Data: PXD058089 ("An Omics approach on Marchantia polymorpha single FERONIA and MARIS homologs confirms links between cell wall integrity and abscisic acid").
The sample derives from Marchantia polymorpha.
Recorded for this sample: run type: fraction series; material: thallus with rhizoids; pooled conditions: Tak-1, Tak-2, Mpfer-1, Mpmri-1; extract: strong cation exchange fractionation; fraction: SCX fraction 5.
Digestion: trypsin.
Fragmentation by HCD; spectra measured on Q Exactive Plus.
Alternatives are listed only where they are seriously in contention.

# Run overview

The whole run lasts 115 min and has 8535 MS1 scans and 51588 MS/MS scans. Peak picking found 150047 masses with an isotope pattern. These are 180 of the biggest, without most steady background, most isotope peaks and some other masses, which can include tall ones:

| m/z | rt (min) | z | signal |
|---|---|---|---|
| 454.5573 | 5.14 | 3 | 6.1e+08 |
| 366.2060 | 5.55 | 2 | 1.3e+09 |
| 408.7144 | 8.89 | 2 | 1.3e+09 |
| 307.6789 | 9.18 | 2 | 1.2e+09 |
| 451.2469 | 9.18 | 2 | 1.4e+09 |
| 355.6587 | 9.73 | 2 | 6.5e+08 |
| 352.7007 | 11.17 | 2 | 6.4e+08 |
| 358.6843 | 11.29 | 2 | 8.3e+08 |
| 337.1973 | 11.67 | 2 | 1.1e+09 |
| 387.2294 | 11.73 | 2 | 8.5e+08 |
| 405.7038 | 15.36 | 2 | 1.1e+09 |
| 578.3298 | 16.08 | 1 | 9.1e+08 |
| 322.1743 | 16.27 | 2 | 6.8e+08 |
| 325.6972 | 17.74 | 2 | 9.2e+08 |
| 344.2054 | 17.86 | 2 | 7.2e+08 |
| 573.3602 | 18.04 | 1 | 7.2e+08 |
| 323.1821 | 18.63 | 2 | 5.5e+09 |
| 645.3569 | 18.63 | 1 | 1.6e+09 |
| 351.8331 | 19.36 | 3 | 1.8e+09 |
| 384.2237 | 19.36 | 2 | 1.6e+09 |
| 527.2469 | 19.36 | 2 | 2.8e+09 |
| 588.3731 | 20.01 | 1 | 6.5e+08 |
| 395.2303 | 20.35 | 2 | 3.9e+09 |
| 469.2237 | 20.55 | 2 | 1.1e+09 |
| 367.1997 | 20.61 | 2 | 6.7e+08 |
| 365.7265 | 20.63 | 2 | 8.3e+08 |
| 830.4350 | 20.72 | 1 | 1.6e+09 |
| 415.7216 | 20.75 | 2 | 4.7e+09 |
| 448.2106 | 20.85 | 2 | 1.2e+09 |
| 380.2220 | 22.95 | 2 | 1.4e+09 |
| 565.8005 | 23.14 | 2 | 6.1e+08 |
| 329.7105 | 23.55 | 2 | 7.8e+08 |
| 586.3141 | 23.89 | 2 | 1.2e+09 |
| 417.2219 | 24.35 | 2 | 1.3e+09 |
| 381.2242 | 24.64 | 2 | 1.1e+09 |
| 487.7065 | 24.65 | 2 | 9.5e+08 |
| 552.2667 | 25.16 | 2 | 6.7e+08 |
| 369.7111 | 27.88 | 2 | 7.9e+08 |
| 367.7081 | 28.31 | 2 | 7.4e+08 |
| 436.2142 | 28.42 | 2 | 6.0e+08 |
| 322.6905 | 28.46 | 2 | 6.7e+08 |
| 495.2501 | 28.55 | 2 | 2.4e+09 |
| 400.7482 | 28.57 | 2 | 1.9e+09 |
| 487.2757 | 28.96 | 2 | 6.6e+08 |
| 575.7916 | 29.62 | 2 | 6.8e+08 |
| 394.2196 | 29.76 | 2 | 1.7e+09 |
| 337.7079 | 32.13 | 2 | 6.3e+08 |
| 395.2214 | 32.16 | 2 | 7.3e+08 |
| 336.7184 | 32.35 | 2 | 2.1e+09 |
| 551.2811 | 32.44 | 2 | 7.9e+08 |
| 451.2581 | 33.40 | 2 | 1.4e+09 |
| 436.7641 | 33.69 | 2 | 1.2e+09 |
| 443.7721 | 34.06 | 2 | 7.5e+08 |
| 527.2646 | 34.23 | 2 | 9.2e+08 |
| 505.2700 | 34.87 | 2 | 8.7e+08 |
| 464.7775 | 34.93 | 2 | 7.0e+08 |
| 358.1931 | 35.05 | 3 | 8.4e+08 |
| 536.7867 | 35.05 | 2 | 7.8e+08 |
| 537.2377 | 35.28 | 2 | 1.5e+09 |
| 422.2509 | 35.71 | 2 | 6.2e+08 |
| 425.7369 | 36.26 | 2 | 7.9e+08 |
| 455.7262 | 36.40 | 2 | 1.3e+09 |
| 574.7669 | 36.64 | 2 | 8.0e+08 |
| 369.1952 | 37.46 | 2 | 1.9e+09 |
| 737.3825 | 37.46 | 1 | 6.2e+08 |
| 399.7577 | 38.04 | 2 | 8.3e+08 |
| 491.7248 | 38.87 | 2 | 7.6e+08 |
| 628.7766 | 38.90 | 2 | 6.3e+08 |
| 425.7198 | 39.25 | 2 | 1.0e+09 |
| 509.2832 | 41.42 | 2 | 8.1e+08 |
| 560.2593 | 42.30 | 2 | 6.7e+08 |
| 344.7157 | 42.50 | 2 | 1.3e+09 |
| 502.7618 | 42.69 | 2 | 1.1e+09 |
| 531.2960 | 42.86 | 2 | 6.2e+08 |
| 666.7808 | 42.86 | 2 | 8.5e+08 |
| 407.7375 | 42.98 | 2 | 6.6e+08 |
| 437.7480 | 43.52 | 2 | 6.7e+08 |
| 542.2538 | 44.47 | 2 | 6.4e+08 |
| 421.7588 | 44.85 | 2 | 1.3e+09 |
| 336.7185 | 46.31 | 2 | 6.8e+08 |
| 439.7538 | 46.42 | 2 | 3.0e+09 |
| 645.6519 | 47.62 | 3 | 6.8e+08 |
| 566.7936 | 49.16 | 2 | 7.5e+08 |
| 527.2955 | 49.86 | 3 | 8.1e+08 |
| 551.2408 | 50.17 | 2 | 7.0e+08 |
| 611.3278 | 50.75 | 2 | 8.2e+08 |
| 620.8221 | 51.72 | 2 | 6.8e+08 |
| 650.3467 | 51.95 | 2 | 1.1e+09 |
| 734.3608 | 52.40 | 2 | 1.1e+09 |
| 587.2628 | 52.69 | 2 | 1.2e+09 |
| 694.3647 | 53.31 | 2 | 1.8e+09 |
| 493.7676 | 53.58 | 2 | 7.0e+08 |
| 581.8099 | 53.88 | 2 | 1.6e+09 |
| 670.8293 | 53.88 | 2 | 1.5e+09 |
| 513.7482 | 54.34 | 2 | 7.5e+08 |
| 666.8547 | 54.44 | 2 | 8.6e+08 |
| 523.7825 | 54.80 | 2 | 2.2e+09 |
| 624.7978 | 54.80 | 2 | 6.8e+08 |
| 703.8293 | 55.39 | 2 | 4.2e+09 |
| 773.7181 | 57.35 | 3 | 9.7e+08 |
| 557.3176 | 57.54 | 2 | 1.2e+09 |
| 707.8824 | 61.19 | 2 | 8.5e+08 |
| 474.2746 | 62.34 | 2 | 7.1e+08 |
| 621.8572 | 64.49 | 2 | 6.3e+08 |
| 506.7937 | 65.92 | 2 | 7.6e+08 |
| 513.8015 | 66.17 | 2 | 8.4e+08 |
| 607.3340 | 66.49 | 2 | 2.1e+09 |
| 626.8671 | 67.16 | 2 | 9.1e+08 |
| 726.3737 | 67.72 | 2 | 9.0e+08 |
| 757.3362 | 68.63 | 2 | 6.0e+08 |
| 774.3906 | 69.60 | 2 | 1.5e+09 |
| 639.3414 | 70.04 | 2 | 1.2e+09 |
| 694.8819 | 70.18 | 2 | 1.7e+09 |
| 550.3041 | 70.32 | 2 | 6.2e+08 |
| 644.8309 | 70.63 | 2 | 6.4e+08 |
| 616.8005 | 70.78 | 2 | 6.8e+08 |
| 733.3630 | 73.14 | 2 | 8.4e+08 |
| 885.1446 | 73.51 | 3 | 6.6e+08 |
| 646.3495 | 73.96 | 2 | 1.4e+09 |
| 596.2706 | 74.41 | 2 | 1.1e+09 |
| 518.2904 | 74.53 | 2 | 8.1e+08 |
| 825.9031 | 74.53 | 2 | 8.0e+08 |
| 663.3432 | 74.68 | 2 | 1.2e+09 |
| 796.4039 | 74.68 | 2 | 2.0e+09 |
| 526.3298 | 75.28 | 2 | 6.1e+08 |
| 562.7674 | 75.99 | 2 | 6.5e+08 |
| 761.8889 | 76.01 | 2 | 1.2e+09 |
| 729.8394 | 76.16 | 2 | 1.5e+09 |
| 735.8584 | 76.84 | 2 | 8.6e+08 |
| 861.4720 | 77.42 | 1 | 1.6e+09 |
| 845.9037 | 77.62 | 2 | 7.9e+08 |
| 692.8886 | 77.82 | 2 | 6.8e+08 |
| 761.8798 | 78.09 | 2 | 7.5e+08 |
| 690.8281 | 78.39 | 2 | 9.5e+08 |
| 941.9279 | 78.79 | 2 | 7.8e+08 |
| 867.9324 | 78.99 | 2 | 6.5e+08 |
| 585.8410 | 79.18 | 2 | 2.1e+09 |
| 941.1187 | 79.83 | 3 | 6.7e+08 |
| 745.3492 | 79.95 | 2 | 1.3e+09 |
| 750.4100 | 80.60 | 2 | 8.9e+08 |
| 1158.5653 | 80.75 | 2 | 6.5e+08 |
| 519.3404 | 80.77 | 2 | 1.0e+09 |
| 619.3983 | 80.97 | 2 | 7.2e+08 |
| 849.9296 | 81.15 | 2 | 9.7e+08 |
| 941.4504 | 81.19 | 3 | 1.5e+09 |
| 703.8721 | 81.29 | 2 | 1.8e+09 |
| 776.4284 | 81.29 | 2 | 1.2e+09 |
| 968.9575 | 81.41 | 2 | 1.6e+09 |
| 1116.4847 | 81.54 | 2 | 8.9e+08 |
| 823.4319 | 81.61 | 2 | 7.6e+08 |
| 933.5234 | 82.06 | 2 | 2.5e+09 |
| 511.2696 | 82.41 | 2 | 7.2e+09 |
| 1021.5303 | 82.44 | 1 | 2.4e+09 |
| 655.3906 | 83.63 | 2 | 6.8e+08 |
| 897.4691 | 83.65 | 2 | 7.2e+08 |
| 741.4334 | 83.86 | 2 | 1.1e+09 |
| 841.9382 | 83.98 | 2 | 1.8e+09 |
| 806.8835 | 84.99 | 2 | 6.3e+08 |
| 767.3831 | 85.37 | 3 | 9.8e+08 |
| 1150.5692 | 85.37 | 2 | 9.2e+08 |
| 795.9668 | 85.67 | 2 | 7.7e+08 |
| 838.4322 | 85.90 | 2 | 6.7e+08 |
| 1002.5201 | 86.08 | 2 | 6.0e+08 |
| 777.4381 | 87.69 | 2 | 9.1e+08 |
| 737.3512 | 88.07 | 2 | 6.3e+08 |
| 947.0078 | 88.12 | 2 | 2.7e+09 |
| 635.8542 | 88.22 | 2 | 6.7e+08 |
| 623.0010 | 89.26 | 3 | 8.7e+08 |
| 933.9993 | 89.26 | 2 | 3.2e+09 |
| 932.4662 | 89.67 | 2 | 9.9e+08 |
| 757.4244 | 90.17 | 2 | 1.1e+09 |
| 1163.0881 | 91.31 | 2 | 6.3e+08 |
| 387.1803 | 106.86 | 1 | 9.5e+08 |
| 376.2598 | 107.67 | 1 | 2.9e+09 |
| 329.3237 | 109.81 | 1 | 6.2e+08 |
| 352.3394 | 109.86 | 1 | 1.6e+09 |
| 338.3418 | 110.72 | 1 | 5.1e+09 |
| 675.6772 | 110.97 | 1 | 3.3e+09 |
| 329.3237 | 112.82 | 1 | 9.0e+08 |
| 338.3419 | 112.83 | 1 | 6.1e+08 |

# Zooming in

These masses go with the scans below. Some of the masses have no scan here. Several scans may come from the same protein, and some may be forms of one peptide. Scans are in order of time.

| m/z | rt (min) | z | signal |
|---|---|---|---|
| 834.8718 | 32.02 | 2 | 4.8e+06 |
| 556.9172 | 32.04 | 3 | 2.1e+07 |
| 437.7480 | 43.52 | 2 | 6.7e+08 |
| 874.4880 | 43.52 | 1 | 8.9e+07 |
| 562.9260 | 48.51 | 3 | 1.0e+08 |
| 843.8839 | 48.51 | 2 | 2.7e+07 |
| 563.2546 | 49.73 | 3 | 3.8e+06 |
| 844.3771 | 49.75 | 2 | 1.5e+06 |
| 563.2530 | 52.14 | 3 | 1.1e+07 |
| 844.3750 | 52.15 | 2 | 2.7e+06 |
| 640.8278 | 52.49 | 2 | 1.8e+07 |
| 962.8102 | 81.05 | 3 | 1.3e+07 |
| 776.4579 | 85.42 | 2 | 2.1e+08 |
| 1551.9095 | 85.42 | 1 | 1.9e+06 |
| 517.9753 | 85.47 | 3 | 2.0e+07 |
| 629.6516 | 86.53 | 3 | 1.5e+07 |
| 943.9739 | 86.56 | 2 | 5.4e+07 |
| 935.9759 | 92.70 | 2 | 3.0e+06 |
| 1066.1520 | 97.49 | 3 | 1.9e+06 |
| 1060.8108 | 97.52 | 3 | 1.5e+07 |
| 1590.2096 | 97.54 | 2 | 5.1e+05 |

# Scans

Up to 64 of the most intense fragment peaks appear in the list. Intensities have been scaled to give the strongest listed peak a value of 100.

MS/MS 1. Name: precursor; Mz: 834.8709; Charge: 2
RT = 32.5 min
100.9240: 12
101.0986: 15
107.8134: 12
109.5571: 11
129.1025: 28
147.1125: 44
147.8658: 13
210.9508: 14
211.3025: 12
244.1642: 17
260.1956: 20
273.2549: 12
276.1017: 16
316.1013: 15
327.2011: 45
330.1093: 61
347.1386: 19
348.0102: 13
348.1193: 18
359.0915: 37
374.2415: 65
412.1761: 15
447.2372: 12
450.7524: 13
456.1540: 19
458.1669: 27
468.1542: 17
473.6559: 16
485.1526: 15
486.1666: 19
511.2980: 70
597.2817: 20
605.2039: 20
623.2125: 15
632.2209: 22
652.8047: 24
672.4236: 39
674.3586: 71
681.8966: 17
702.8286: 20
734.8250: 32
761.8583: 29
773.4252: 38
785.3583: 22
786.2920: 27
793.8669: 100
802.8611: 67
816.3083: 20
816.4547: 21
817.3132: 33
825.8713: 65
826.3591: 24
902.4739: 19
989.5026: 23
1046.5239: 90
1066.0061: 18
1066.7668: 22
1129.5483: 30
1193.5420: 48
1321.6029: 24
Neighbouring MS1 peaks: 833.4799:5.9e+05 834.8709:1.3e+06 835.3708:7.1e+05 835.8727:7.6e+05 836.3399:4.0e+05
Fragment annotation: 129.10 (y_1-18), 147.11 (y_1), 260.20 (y_2), 276.10 (int. M(+15.99)Q), 330.11 (b_3-18), 347.14 (int. AM(+15.99)Q), 348.12 (b_3), 374.24 (y_3), 458.17 (b_4-18), 511.30 (y_4), 597.28 (y_10^2), 605.20 (b_5-18), 623.21 (b_5), 652.80 (y_11-17^2), 674.36 (y_5), 702.83 (y_12-64^2), 734.83 (y_12^2), 773.43 (y_6), 825.87 (prec-18^2), 826.36 (prec-17^2), 902.47 (y_7), 989.50 (y_8), 1046.52 (y_9), 1193.54 (y_10), 1321.60 (y_11)
Suggested sequence: EAM(+15.99)QM(+15.99)GSEVYHNLK 99%
From: phosphopyruvate hydratase (AXG93_1783s1050, A0A176VF03)

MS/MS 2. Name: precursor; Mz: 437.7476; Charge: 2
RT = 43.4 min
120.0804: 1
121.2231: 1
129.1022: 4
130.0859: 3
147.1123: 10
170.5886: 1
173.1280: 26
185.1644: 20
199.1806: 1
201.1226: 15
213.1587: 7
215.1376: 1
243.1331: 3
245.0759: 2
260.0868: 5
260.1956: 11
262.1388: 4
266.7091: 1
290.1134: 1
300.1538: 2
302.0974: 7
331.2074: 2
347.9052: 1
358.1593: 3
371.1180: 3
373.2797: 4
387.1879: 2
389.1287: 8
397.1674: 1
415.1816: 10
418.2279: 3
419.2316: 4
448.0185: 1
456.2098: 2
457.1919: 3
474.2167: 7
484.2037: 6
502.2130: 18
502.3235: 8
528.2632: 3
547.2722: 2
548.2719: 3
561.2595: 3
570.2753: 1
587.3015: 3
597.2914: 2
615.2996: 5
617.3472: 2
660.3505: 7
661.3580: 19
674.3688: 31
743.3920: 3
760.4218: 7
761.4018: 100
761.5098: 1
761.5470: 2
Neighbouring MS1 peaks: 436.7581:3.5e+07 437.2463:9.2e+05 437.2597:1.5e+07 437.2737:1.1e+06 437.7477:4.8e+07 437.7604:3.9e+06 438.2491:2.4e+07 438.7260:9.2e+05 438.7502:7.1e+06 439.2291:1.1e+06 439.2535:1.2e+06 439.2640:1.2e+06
Fragment annotation: 129.10 (y_1-18), 130.09 (y_1-17), 147.11 (y_1), 173.13 (a_2), 201.12 (b_2), 215.14 (int. EL-28), 243.13 (int. EL), 245.08 (int. DE), 260.09 (int. SGD), 260.20 (y_2), 302.10 (int. GDE), 358.16 (int. DEL), 373.28 (y_3), 389.13 (int. SGDE), 415.18 (int. GDEL), 474.22 (a_5), 484.20 (b_5-18), 502.21 (b_5), 502.32 (y_4), 587.30 (a_6), 597.29 (b_6-18), 615.30 (b_6), 617.35 (y_5), 674.37 (y_6), 743.39 (y_7-18), 761.40 (y_7)
Suggested sequence: ISGDELIK 99%
From: phosphopyruvate hydratase (AXG93_1783s1050, A0A176VF03)

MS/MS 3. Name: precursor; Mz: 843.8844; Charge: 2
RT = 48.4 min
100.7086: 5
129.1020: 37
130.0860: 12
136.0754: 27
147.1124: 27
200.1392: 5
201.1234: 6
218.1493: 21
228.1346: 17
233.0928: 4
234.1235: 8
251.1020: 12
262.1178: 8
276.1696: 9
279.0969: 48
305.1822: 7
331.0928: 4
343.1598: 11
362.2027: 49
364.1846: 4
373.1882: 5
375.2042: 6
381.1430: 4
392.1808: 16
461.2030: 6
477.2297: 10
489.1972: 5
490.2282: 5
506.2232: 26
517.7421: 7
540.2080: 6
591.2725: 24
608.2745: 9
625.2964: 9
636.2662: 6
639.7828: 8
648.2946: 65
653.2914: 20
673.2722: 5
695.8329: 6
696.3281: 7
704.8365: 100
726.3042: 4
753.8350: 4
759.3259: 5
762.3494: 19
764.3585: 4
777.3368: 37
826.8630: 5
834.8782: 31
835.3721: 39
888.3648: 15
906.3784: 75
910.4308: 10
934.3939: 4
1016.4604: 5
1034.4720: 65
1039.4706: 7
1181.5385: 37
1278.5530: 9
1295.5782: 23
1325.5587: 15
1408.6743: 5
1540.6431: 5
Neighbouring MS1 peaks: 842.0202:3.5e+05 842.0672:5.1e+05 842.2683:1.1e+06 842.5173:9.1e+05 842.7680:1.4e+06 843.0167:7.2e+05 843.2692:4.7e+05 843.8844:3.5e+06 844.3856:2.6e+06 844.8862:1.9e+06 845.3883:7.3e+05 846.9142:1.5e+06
Fragment annotation: 129.10 (y_1-18), 130.09 (y_1-17), 136.08 (imm. Y), 147.11 (y_1), 200.14 (y_2-18), 201.12 (y_2-17), 218.15 (y_2), 228.13 (int. LN), 234.12 (int. NF-28), 251.10 (a_2), 262.12 (int. NF), 276.17 (int. FK), 279.10 (b_2), 305.18 (y_3), 343.16 (int. DLN), 362.20 (y_4), 364.18 (a_3), 375.20 (int. LNF), 392.18 (b_3), 477.23 (y_5), 489.20 (b_4-17), 490.23 (int. DLNF), 506.22 (b_4), 517.74 (y_10^2), 591.27 (y_6), 625.30 (a_5), 636.27 (b_5-17), 639.78 (y_12-17^2), 648.29 (y_7), 653.29 (b_5), 695.83 (y_13-18^2), 696.33 (y_13-17^2), 704.84 (y_13^2), 726.30 (b_13-18^2), 753.84 (y_14-17^2), 759.33 (y_8-18), 762.35 (y_14^2), 764.36 (b_6-17), 777.34 (y_8), 834.88 (prec-18^2), 835.37 (prec-17^2), 888.36 (y_9-18), 906.38 (y_9), 910.43 (b_7), 1016.46 (y_10-18), 1034.47 (y_10), 1039.47 (b_8), 1181.54 (y_11), 1278.55 (y_12-17), 1295.58 (y_12), 1325.56 (b_11), 1408.67 (y_13), 1540.64 (b_14)
Suggested sequence: YDLNFKEEGNDGSAK 99%
From: phosphopyruvate hydratase (AXG93_1783s1050, A0A176VF03)

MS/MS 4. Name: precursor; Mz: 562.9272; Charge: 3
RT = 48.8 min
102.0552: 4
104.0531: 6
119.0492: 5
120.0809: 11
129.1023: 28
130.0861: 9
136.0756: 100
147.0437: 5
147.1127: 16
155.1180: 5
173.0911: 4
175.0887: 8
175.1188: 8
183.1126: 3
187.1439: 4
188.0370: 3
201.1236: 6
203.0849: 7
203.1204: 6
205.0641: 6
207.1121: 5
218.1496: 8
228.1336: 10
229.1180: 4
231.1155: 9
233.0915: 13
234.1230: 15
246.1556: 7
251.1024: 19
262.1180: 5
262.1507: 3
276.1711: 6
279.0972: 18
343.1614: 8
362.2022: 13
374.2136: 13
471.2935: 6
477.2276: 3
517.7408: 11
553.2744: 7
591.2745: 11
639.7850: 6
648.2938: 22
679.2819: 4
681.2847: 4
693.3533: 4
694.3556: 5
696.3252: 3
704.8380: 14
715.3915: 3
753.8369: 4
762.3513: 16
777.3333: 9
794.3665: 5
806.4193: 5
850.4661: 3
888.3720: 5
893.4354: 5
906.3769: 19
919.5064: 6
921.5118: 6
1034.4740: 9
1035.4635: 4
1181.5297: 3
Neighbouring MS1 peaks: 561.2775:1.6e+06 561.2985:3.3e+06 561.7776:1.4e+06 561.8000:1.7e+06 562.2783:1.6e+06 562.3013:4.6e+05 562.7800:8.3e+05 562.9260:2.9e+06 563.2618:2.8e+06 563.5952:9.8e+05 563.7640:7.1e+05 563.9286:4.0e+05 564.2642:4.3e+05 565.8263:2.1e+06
Same neutral mass as scan 3, in a different charge state and at about the same time. Recurring here: scan 3's y_6, y_7, y_8, y_9, y_10, y_10^2, y_13^2 and y_14^2.
Fragment annotation: 102.06 (imm. E), 120.08 (imm. F), 129.10 (y_1-18), 130.09 (y_1-17), 136.08 (imm. Y), 147.11 (y_1), 173.09 (y_4-17^2), 201.12 (y_2-17), 218.15 (y_2), 228.13 (int. LN), 229.12 (int. DL), 234.12 (int. NF-28), 251.10 (a_2), 262.12 (int. NF), 276.17 (int. FK), 279.10 (b_2), 343.16 (int. DLN), 362.20 (y_4), 477.23 (y_5), 517.74 (y_10^2), 591.27 (y_6), 639.79 (y_12-17^2), 648.29 (y_7), 696.33 (y_13-17^2), 704.84 (y_13^2), 753.84 (y_14-17^2), 762.35 (y_14^2), 777.33 (y_8), 888.37 (y_9-18), 906.38 (y_9), 1034.47 (y_10)
Suggested sequence: YDLNFKEEGNDGSAK 99%
From: phosphopyruvate hydratase (AXG93_1783s1050, A0A176VF03)

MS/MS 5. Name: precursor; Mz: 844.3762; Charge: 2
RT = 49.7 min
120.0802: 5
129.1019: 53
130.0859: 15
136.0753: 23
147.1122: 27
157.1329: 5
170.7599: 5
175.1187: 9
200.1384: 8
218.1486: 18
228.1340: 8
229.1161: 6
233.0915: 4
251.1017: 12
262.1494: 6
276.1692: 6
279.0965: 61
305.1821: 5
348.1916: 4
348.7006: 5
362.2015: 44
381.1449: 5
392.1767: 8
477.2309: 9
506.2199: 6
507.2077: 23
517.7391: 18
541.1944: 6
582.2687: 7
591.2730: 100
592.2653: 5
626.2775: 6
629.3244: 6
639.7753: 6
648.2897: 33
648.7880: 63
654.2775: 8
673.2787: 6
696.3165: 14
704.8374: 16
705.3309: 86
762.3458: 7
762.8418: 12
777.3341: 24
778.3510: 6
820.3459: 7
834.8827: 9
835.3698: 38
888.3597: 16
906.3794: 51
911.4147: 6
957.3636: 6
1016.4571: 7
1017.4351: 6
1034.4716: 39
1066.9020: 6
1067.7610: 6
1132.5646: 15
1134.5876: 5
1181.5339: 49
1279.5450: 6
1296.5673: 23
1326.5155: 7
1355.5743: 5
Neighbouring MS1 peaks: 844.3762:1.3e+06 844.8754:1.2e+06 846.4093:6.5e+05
Compared with scan 4, the neutral mass is about 0.98 Da heavier. Recurring here: scan 4's y_4, y_5, y_6, y_7, y_8, y_9, y_10 and y_10^2. Shifted by that mass, divided by the ion's charge: scan 4's y_13^2 to 705.33, y_14^2 to 762.84.
Fragment annotation: 120.08 (imm. F), 129.10 (y_1-18), 130.09 (y_1-17), 136.08 (imm. Y), 147.11 (y_1), 200.14 (y_2-18), 218.15 (y_2), 229.12 (int. DL), 251.10 (a_2), 276.17 (int. FK), 279.10 (b_2), 305.18 (y_3), 362.20 (y_4), 392.18 (b_3), 477.23 (y_5), 507.21 (b_4), 517.74 (y_10^2), 582.27 (y_11-18^2), 591.27 (y_6), 626.28 (a_5), 639.78 (y_12-18^2), 648.29 (y_7), 648.79 (y_12^2), 654.28 (b_5), 696.32 (y_13-18^2), 705.33 (y_13^2), 762.84 (y_14^2), 777.33 (y_8), 835.37 (prec-18^2), 888.36 (y_9-18), 906.38 (y_9), 911.41 (b_7), 1016.46 (y_10-18), 1017.44 (y_10-17), 1034.47 (y_10), 1181.53 (y_11), 1279.55 (y_12-17), 1296.57 (y_12)
Suggested sequence: YDLN(+0.98)FKEEGNDGSAK 99%
From: phosphopyruvate hydratase (AXG93_1783s1050, A0A176VF03)

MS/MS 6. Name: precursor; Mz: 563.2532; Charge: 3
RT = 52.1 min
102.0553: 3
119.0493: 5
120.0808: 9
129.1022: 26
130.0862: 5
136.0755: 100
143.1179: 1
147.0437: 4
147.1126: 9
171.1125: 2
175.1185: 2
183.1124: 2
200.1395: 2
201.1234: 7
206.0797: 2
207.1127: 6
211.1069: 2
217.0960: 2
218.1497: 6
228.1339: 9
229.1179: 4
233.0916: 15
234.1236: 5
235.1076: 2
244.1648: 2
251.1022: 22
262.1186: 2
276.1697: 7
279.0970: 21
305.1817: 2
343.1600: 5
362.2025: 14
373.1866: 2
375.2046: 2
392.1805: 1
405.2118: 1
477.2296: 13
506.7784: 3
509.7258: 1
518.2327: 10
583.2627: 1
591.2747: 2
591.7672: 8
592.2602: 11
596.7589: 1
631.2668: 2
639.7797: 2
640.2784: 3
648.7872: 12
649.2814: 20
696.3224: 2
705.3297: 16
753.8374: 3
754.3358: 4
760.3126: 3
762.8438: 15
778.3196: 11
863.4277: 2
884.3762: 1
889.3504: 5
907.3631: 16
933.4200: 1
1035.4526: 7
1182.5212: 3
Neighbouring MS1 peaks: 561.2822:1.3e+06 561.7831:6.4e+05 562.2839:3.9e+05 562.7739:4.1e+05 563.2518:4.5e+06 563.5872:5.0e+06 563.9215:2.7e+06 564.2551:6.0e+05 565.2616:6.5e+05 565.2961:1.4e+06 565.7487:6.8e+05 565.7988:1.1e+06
The same neutral mass as scan 5, at another charge, but 2 min later. A modification may sit on another residue here, which would move the fragments between the two sites. Shared peaks include that scan's y_1, y_2, y_3, y_4, y_5, y_12^2, y_13^2 and y_14^2.
Fragment annotation: 102.06 (imm. E), 120.08 (imm. F), 129.10 (y_1-18), 130.09 (y_1-17), 136.08 (imm. Y), 147.11 (y_1), 200.14 (y_2-18), 201.12 (y_2-17), 218.15 (y_2), 228.13 (int. LN), 229.12 (int. DL), 234.12 (int. NF-28), 251.10 (a_2), 262.12 (int. NF), 276.17 (int. FK), 279.10 (b_2), 305.18 (y_3), 343.16 (int. DLN), 362.20 (y_4), 375.20 (int. LNF), 392.18 (b_3), 405.21 (int. FKE), 477.23 (y_5), 518.23 (y_10^2), 591.77 (y_11^2), 592.26 (y_6), 631.27 (y_7-18), 639.78 (y_12-18^2), 640.28 (y_12-17^2), 648.79 (y_12^2), 649.28 (y_7), 696.32 (y_13-18^2), 705.33 (y_13^2), 753.84 (y_14-18^2), 754.34 (y_14-17^2), 760.31 (y_8-18), 762.84 (y_14^2), 778.32 (y_8), 889.35 (y_9-18), 907.36 (y_9), 1035.45 (y_10), 1182.52 (y_11)
Suggested sequence: YDLNFKEEGN(+0.98)DGSAK 98%
From: phosphopyruvate hydratase (AXG93_1783s1050, A0A176VF03)

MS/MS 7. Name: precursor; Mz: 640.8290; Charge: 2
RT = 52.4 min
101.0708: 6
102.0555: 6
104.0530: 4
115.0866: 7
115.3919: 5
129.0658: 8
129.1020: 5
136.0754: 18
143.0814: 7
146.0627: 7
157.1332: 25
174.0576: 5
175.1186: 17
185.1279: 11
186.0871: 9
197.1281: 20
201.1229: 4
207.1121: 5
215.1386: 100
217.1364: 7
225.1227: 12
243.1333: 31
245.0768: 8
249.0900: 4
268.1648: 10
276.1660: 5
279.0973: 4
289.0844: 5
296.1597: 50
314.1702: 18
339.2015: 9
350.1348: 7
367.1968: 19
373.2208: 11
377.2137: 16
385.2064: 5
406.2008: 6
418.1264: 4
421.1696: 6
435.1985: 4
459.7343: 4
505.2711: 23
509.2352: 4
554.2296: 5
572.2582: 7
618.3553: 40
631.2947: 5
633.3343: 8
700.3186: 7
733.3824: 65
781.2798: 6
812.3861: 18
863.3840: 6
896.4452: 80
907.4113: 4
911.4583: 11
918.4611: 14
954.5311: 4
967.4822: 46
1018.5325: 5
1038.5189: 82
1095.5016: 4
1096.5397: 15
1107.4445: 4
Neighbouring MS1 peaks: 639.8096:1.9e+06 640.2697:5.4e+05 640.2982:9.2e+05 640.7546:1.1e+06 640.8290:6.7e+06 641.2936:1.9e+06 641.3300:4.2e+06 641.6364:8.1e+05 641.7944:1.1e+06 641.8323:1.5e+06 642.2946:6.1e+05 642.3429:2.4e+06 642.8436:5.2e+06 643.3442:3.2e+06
Fragment annotation: 101.07 (imm. Q), 102.06 (a_1), 115.09 (int. AA-28), 136.08 (imm. Y), 143.08 (int. AA), 157.13 (int. IA-28), 175.12 (y_1), 185.13 (int. IA), 215.14 (a_2), 225.12 (b_2-18), 243.13 (b_2), 276.17 (y_2), 279.10 (int. YD), 296.16 (b_3-18), 314.17 (b_3), 350.13 (int. AYD), 367.20 (y_6^2), 377.21 (y_3), 385.21 (b_4), 421.17 (int. AAYD), 505.27 (y_4), 618.36 (y_5), 733.38 (y_6), 896.45 (y_7), 967.48 (y_8), 1038.52 (y_9)
Suggested sequence: EIAAYDIQTTR 99%
From: Ubiquitin thioesterase OTU (AXG93_2528s1530, A0A176WNU7)

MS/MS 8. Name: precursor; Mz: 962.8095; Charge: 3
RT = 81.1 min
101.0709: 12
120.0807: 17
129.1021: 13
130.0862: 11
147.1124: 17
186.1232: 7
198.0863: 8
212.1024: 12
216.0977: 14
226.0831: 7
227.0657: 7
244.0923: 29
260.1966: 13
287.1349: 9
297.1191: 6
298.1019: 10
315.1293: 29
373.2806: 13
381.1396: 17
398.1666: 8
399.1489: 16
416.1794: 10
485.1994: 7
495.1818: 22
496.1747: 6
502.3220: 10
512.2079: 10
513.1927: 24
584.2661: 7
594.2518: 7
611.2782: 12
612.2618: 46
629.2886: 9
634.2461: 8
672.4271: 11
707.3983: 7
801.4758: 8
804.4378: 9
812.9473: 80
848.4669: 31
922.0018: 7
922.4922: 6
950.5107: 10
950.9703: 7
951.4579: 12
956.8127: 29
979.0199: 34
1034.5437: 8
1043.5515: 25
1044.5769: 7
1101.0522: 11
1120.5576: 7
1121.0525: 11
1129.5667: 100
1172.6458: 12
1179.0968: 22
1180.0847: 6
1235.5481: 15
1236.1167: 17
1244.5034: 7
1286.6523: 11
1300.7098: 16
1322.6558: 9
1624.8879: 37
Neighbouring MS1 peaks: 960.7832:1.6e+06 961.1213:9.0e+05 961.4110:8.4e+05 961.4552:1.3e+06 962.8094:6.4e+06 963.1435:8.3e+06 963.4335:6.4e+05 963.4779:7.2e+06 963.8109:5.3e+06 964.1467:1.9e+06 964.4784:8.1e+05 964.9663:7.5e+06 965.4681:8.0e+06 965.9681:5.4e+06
Fragment annotation: 101.07 (a_1), 120.08 (imm. F), 129.10 (y_1-18), 130.09 (y_1-17), 147.11 (y_1), 212.10 (int. PN), 216.10 (a_2), 226.08 (b_2-18), 227.07 (b_2-17), 244.09 (b_2), 260.20 (y_2), 287.13 (a_3), 297.12 (b_3-18), 298.10 (b_3-17), 315.13 (b_3), 373.28 (y_3), 398.17 (b_4-18), 399.15 (b_4-17), 416.18 (b_4), 502.32 (y_4), 512.21 (b_5-18), 513.19 (b_5-17), 611.28 (b_6-18), 612.26 (b_6-17), 629.29 (b_6), 672.43 (y_6), 707.40 (y_12^2), 801.48 (y_7), 804.44 (y_14-17^2), 812.95 (y_14^2), 848.47 (y_15^2), 922.00 (y_16^2), 950.51 (y_17^2), 979.02 (y_18^2), 1034.54 (y_19-18^2), 1043.55 (y_19^2), 1101.05 (y_20^2), 1120.56 (y_21-18^2), 1121.05 (y_21-17^2), 1129.57 (y_21^2), 1172.65 (y_10), 1179.10 (y_22^2), 1236.12 (y_23^2), 1286.65 (y_24^2), 1300.71 (y_11), 1624.89 (y_14)
Suggested sequence: QDATNVGDEGGFAPNIQENKEGLELLK 99%
From: phosphopyruvate hydratase (AXG93_1783s1050, A0A176VF03)

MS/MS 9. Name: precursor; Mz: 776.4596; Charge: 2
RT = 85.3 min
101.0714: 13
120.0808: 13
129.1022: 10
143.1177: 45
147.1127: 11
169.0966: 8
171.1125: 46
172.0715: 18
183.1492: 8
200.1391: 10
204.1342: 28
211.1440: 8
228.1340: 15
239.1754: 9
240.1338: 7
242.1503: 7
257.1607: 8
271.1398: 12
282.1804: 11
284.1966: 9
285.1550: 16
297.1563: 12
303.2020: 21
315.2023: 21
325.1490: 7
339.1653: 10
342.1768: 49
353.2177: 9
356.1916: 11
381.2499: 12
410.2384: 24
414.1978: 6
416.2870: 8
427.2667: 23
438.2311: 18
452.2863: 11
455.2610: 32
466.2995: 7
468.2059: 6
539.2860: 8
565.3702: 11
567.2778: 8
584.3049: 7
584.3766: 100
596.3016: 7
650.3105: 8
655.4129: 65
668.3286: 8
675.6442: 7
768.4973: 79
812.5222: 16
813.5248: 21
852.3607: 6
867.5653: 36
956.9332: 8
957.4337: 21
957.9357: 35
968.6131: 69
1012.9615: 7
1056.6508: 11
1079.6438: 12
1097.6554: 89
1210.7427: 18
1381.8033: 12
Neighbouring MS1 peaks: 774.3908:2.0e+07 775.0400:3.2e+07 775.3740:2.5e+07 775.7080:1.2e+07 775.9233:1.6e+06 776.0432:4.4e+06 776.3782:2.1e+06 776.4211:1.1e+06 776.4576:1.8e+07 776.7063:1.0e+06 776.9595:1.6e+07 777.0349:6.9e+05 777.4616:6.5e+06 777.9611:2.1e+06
Fragment annotation: 129.10 (y_1-18), 143.12 (a_2), 147.11 (y_1), 169.10 (int. AP), 171.11 (b_2), 172.07 (int. GN), 200.14 (a_3), 204.13 (y_2), 228.13 (b_3), 240.13 (int. APA), 271.14 (int. VGN), 282.18 (int. IAP), 284.20 (int. VIA), 285.16 (int. GNI), 303.20 (y_3), 325.15 (b_4-17), 342.18 (b_4), 353.22 (int. IAPA), 381.25 (int. VIAP), 414.20 (int. GNIE), 416.29 (y_4), 427.27 (a_5), 438.23 (b_5-17), 455.26 (b_5), 567.28 (b_6-17), 584.30 (b_6), 584.38 (y_6), 655.41 (y_7), 668.33 (b_7-17), 768.50 (y_8), 867.57 (y_9), 968.61 (y_10), 1079.64 (y_11-18), 1097.66 (y_11), 1210.74 (y_12), 1381.80 (y_14)
Suggested sequence: AVGNIETVIAPALVGK 99%
From: phosphopyruvate hydratase (AXG93_1783s1050, A0A176VF03)

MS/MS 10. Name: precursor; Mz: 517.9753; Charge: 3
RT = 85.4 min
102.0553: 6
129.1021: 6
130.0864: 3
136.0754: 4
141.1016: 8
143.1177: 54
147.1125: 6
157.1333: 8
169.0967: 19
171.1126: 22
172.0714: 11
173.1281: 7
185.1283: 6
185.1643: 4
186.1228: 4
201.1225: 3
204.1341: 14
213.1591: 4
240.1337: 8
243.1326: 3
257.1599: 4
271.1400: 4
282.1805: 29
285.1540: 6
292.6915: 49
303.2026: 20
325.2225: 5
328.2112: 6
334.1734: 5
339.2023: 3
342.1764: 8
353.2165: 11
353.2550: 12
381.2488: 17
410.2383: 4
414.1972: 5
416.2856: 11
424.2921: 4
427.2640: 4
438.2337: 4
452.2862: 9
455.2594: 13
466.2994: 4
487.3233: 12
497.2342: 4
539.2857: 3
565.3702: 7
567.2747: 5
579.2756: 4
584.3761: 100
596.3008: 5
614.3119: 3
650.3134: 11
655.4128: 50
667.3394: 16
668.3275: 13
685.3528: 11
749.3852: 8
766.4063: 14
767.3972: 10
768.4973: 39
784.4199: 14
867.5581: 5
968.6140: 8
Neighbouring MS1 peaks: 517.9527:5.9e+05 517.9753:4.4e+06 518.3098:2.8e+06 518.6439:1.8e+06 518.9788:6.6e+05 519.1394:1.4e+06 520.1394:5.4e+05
Same neutral mass as scan 9, in a different charge state and at about the same time. The peaks in common include scan 9's y_2, y_3, y_4, y_6, y_7, y_8, y_9 and y_10.
Fragment annotation: 102.06 (imm. E), 129.10 (y_1-18), 130.09 (y_1-17), 141.10 (int. AP-28), 143.12 (a_2), 147.11 (y_1), 157.13 (int. IA-28), 169.10 (int. AP), 171.11 (b_2), 172.07 (int. GN), 173.13 (int. TV-28), 185.13 (int. IA), 185.16 (int. VI-28), 186.12 (y_2-18), 201.12 (int. TV), 204.13 (y_2), 213.16 (int. VI), 240.13 (int. APA), 243.13 (int. IE), 271.14 (int. VGN), 282.18 (int. IAP), 285.15 (int. GNI), 292.69 (y_6^2), 303.20 (y_3), 328.21 (y_7^2), 342.18 (b_4), 353.22 (int. IAPA), 381.25 (int. VIAP), 414.20 (int. GNIE), 416.29 (y_4), 427.26 (a_5), 438.23 (b_5-17), 455.26 (b_5), 487.32 (y_5), 567.27 (b_6-17), 584.38 (y_6), 655.41 (y_7), 667.34 (b_7-18), 668.33 (b_7-17), 685.35 (b_7), 766.41 (b_8-18), 767.40 (b_8-17), 768.50 (y_8), 784.42 (b_8), 867.56 (y_9), 968.61 (y_10)
Suggested sequence: AVGNIETVIAPALVGK 99%
From: phosphopyruvate hydratase (AXG93_1783s1050, A0A176VF03)

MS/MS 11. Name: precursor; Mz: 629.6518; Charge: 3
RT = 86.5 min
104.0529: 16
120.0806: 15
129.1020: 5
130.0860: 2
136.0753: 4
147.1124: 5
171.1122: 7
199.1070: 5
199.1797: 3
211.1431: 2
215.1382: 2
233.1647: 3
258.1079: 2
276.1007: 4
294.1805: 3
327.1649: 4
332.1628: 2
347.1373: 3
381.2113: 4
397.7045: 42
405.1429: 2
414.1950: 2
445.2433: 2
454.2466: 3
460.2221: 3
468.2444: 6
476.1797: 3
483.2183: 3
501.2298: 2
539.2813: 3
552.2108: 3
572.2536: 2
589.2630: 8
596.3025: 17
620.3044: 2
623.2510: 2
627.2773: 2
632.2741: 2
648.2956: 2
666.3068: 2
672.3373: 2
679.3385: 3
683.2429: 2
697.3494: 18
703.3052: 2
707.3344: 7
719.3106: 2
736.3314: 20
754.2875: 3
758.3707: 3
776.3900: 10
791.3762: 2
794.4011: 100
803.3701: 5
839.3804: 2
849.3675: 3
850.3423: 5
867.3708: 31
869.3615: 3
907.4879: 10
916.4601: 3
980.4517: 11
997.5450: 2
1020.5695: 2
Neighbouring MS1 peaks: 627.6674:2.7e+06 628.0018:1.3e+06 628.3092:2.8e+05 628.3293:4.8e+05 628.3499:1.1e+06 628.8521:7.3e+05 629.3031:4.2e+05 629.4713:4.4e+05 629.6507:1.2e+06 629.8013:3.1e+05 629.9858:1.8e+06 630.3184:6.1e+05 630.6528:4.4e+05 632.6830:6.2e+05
Fragment annotation: 104.05 (imm. M), 120.08 (imm. F), 129.10 (y_1-18), 130.09 (y_1-17), 147.11 (y_1), 171.11 (int. PT-28), 199.11 (int. PT), 211.14 (int. LP), 258.11 (int. QE), 276.10 (int. M(+15.99)Q), 294.18 (y_2), 327.16 (int. PTGA), 332.16 (b_3), 347.14 (int. AM(+15.99)Q), 381.21 (y_3), 397.70 (y_8^2), 405.14 (int. M(+15.99)QE), 414.20 (int. PTGAS), 445.24 (y_9-18^2), 454.25 (y_9^2), 460.22 (b_4), 468.24 (y_4), 476.18 (int. AM(+15.99)QE), 501.23 (int. PTGASS), 539.28 (y_5), 552.21 (int. M(+15.99)QEF), 589.26 (b_5), 596.30 (y_6), 672.34 (b_6-64), 679.34 (y_7-18), 697.35 (y_7), 719.31 (b_6-17), 736.33 (b_6), 776.39 (y_8-18), 794.40 (y_8), 803.37 (b_7-64), 839.38 (a_7), 849.37 (b_7-18), 850.34 (b_7-17), 867.37 (b_7), 907.49 (y_9), 916.46 (b_8-64), 980.45 (b_8), 1020.57 (y_10)
Suggested sequence: LAM(+15.99)QEFMILPTGASSFK 99%
From: phosphopyruvate hydratase (AXG93_1783s1050, A0A176VF03)

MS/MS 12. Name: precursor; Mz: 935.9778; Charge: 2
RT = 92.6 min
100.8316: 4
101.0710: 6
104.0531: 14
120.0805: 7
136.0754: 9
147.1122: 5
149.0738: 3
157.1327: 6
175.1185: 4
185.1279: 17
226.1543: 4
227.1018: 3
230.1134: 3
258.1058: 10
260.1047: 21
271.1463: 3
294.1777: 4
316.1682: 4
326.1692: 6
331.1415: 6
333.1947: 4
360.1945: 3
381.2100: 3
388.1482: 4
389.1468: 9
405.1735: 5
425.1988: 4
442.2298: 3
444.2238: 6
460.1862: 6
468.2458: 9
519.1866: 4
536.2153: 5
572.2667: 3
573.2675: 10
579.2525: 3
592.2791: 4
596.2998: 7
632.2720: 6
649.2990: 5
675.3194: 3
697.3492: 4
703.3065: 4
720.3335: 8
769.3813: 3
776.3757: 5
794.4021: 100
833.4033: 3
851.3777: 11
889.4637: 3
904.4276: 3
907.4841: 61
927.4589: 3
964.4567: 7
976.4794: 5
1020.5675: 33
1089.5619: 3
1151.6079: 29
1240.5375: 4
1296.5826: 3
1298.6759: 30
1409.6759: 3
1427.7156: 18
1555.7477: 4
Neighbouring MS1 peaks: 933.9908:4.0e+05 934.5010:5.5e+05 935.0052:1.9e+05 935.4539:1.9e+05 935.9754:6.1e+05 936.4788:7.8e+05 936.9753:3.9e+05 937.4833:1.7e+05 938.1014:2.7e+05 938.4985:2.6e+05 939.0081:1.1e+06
Against scan 11, this peptide measures about 15.99 Da lighter. The peaks in common include that scan's y_2, y_3, y_4, y_6, y_7, y_8, y_9 and y_10. Moved by the same mass: scan 11's b_3 to 316.17, b_4 to 444.22, b_5 to 573.27, b_6 to 720.33, b_7 to 851.38.
Fragment annotation: 101.07 (imm. Q), 104.05 (imm. M), 120.08 (imm. F), 147.11 (y_1), 157.13 (a_2), 185.13 (b_2), 230.11 (int. TGA), 258.11 (int. QE), 260.10 (int. MQ), 294.18 (y_2), 316.17 (b_3), 331.14 (int. AMQ), 381.21 (y_3), 389.15 (int. MQE), 405.17 (int. QEF), 444.22 (b_4), 460.19 (int. AMQE), 468.25 (y_4), 536.22 (int. MQEF), 573.27 (b_5), 596.30 (y_6), 697.35 (y_7), 703.31 (b_6-17), 720.33 (b_6), 769.38 (y_14-18^2), 794.40 (y_8), 851.38 (b_7), 889.46 (y_9-18), 907.48 (y_9), 927.46 (prec-17^2), 964.46 (b_8), 1020.57 (y_10), 1151.61 (y_11), 1298.68 (y_12), 1427.72 (y_13)
Suggested sequence: LAMQEFMILPTGASSFK 99%
From: phosphopyruvate hydratase (AXG93_1783s1050, A0A176VF03)

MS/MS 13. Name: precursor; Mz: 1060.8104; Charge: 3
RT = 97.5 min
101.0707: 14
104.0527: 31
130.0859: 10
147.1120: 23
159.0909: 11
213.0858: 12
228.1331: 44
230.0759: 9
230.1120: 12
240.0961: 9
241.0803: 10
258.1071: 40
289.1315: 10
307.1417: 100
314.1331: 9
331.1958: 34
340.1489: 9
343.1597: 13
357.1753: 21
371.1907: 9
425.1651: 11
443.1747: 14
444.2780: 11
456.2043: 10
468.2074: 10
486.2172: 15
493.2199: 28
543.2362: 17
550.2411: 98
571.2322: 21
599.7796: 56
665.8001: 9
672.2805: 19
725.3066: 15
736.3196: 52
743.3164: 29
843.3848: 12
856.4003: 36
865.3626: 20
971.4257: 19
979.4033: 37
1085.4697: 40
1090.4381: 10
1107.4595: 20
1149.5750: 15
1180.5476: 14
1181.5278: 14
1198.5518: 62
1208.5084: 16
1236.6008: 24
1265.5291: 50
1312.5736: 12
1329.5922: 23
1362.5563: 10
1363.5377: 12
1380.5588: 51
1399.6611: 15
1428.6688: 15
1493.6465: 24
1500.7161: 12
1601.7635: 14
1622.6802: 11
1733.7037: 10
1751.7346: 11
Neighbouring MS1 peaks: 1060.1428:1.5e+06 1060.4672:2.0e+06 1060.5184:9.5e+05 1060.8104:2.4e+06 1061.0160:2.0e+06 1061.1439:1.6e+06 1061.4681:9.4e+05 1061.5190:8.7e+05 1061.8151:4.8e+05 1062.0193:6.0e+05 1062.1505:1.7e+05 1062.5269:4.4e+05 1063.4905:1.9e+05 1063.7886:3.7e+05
Fragment annotation: 101.07 (imm. Q), 104.05 (imm. M), 130.09 (y_1-17), 147.11 (y_1), 159.09 (imm. W), 213.09 (b_2), 228.13 (int. NL), 230.08 (int. DN), 230.11 (int. QT), 240.10 (int. EQ-18), 258.11 (int. EQ), 289.13 (y_2-18), 307.14 (y_2), 314.13 (b_3), 343.16 (int. LDN), 357.18 (int. VQE), 371.19 (int. QEL), 425.17 (b_4-18), 443.17 (b_4), 456.20 (int. PTEQ), 486.22 (int. QELD), 493.22 (y_3), 543.24 (a_5), 550.24 (y_4), 571.23 (b_5), 672.28 (b_6), 725.31 (b_7-18), 736.32 (y_5), 743.32 (b_7), 856.40 (b_8), 865.36 (y_6), 971.43 (b_9), 979.40 (y_7), 1085.47 (b_10), 1090.44 (y_8-17), 1107.46 (y_8), 1180.55 (b_11-18), 1181.53 (b_11-17), 1198.55 (b_11), 1208.51 (y_9), 1265.53 (y_10), 1312.57 (b_12-17), 1329.59 (b_12), 1362.56 (y_11-18), 1363.54 (y_11-17), 1380.56 (y_11), 1428.67 (b_13), 1493.65 (y_12), 1622.68 (y_13), 1733.70 (y_14-17)
Suggested sequence: DPTEQTALDNLMVQELDGTQNEWGWC(+57.02)K selected as M+2 98%
From: phosphopyruvate hydratase (AXG93_1783s1050, A0A176VF03)

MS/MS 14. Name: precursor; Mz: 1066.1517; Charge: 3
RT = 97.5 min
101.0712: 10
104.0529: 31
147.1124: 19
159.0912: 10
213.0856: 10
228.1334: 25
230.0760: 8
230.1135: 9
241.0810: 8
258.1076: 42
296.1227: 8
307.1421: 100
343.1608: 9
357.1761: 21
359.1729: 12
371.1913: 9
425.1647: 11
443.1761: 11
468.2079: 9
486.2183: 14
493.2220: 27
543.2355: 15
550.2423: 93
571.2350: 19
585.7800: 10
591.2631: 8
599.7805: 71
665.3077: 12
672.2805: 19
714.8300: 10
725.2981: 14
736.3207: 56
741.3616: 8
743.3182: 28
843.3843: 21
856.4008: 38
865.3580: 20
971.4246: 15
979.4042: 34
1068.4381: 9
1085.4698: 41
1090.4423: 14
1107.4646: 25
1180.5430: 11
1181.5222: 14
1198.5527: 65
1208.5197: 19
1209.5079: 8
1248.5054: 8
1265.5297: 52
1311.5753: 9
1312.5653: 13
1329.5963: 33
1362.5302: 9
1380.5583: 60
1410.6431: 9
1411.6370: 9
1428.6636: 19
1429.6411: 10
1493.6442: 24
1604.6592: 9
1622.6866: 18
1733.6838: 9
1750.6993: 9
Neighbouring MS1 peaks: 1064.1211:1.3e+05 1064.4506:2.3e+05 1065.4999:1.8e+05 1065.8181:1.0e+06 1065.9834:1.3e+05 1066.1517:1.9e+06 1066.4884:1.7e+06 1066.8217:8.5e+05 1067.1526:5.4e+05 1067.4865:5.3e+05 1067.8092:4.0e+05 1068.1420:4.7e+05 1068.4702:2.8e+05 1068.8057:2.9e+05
Fragment annotation: 101.07 (imm. Q), 104.05 (imm. M), 147.11 (y_1), 159.09 (imm. W), 213.09 (b_2), 228.13 (int. NL), 230.08 (int. DN), 230.11 (int. QT), 258.11 (int. EQ), 296.12 (b_3-18), 307.14 (y_2), 343.16 (int. LDN), 357.18 (int. VQE), 371.19 (int. QEL), 425.16 (b_4-18), 443.18 (b_4), 486.22 (int. QELD), 493.22 (y_3), 543.24 (a_5), 550.24 (y_4), 571.24 (b_5), 672.28 (b_6), 736.32 (y_5), 743.32 (b_7), 856.40 (b_8), 865.36 (y_6), 971.42 (b_9), 979.40 (y_7), 1068.44 (b_10-17), 1085.47 (b_10), 1090.44 (y_8-17), 1107.46 (y_8), 1180.54 (b_11-18), 1181.52 (b_11-17), 1198.55 (b_11), 1208.52 (y_9), 1248.51 (y_10-17), 1265.53 (y_10), 1380.56 (y_11), 1493.64 (y_12), 1622.69 (y_13)
Suggested sequence: DPTEQTALDNLM(+15.99)VQELDGTQNEWGWC(+57.02)K selected as M+2 90%
From: phosphopyruvate hydratase (AXG93_1783s1050, A0A176VF03)

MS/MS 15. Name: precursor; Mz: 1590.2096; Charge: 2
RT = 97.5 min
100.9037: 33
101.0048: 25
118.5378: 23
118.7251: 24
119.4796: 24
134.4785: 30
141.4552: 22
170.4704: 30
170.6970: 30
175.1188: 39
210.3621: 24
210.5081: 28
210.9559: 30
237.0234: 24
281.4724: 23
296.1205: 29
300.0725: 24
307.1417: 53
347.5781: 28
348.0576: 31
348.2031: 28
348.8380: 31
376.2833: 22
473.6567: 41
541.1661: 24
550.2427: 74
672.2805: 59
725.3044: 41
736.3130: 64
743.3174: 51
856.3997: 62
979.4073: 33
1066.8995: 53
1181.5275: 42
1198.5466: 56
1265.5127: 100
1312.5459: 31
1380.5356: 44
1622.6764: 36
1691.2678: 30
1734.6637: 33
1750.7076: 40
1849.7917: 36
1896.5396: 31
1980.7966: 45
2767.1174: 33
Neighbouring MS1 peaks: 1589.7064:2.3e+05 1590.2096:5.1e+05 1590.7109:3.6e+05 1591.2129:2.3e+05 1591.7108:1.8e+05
Fragment annotation: 296.12 (b_3-18), 307.14 (y_2), 550.24 (y_4), 672.28 (b_6), 725.30 (b_7-18), 736.31 (y_5), 743.32 (b_7), 856.40 (b_8), 979.41 (y_7), 1181.53 (b_11-17), 1198.55 (b_11), 1265.51 (y_10), 1312.55 (b_12-17), 1380.54 (y_11), 1622.68 (y_13), 1750.71 (y_14), 1849.79 (y_15)
Suggested sequence: DPTEQTALDNLMVQELDGTQNEWGWC(+57.02)K selected as M+1 90%
From: phosphopyruvate hydratase (AXG93_1783s1050, A0A176VF03)

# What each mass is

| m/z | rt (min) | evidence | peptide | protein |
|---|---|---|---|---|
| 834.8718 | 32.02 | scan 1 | EAM(+15.99)QM(+15.99)GSEVYHNLK | phosphopyruvate hydratase (A0A176VF03) |
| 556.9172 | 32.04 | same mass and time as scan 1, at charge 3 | EAM(+15.99)QM(+15.99)GSEVYHNLK | phosphopyruvate hydratase (A0A176VF03) |
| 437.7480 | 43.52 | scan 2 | ISGDELIK | phosphopyruvate hydratase (A0A176VF03) |
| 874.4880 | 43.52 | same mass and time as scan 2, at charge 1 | ISGDELIK | phosphopyruvate hydratase (A0A176VF03) |
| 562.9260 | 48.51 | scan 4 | YDLNFKEEGNDGSAK | phosphopyruvate hydratase (A0A176VF03) |
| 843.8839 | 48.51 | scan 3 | YDLNFKEEGNDGSAK | phosphopyruvate hydratase (A0A176VF03) |
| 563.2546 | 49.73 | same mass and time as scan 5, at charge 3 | YDLN(+0.98)FKEEGNDGSAK | phosphopyruvate hydratase (A0A176VF03) |
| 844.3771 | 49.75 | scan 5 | YDLN(+0.98)FKEEGNDGSAK | phosphopyruvate hydratase (A0A176VF03) |
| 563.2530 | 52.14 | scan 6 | YDLNFKEEGN(+0.98)DGSAK | phosphopyruvate hydratase (A0A176VF03) |
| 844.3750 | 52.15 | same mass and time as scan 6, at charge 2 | YDLNFKEEGN(+0.98)DGSAK | phosphopyruvate hydratase (A0A176VF03) |
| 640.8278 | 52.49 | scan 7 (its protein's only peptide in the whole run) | EIAAYDIQTTR | Ubiquitin thioesterase OTU (A0A176WNU7) (rests on one peptide) |
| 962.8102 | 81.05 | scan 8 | QDATNVGDEGGFAPNIQENKEGLELLK | phosphopyruvate hydratase (A0A176VF03) |
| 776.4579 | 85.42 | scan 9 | AVGNIETVIAPALVGK | phosphopyruvate hydratase (A0A176VF03) |
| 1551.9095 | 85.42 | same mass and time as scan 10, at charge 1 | AVGNIETVIAPALVGK | phosphopyruvate hydratase (A0A176VF03) |
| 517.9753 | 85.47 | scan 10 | AVGNIETVIAPALVGK | phosphopyruvate hydratase (A0A176VF03) |
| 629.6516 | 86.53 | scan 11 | LAM(+15.99)QEFMILPTGASSFK | phosphopyruvate hydratase (A0A176VF03) |
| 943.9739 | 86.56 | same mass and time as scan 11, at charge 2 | LAM(+15.99)QEFMILPTGASSFK | phosphopyruvate hydratase (A0A176VF03) |
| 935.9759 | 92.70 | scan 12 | LAMQEFMILPTGASSFK | phosphopyruvate hydratase (A0A176VF03) |
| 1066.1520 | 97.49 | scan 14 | DPTEQTALDNLM(+15.99)VQELDGTQNEWGWC(+57.02)K selected as M+2 | phosphopyruvate hydratase (A0A176VF03) |
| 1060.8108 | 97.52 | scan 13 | DPTEQTALDNLMVQELDGTQNEWGWC(+57.02)K selected as M+2 | phosphopyruvate hydratase (A0A176VF03) |
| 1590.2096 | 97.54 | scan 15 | DPTEQTALDNLMVQELDGTQNEWGWC(+57.02)K selected as M+1 | phosphopyruvate hydratase (A0A176VF03) |

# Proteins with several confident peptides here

- Scans 1, 2, 3, 4, 5, 6, 8, 9, 10, 11, 12, 13, 14 and 15: 7 peptides of phosphopyruvate hydratase (AXG93_1783s1050, A0A176VF03). These scans cover residues 245-287, 347-377, 386-412 and 443-465 of its 624 residues.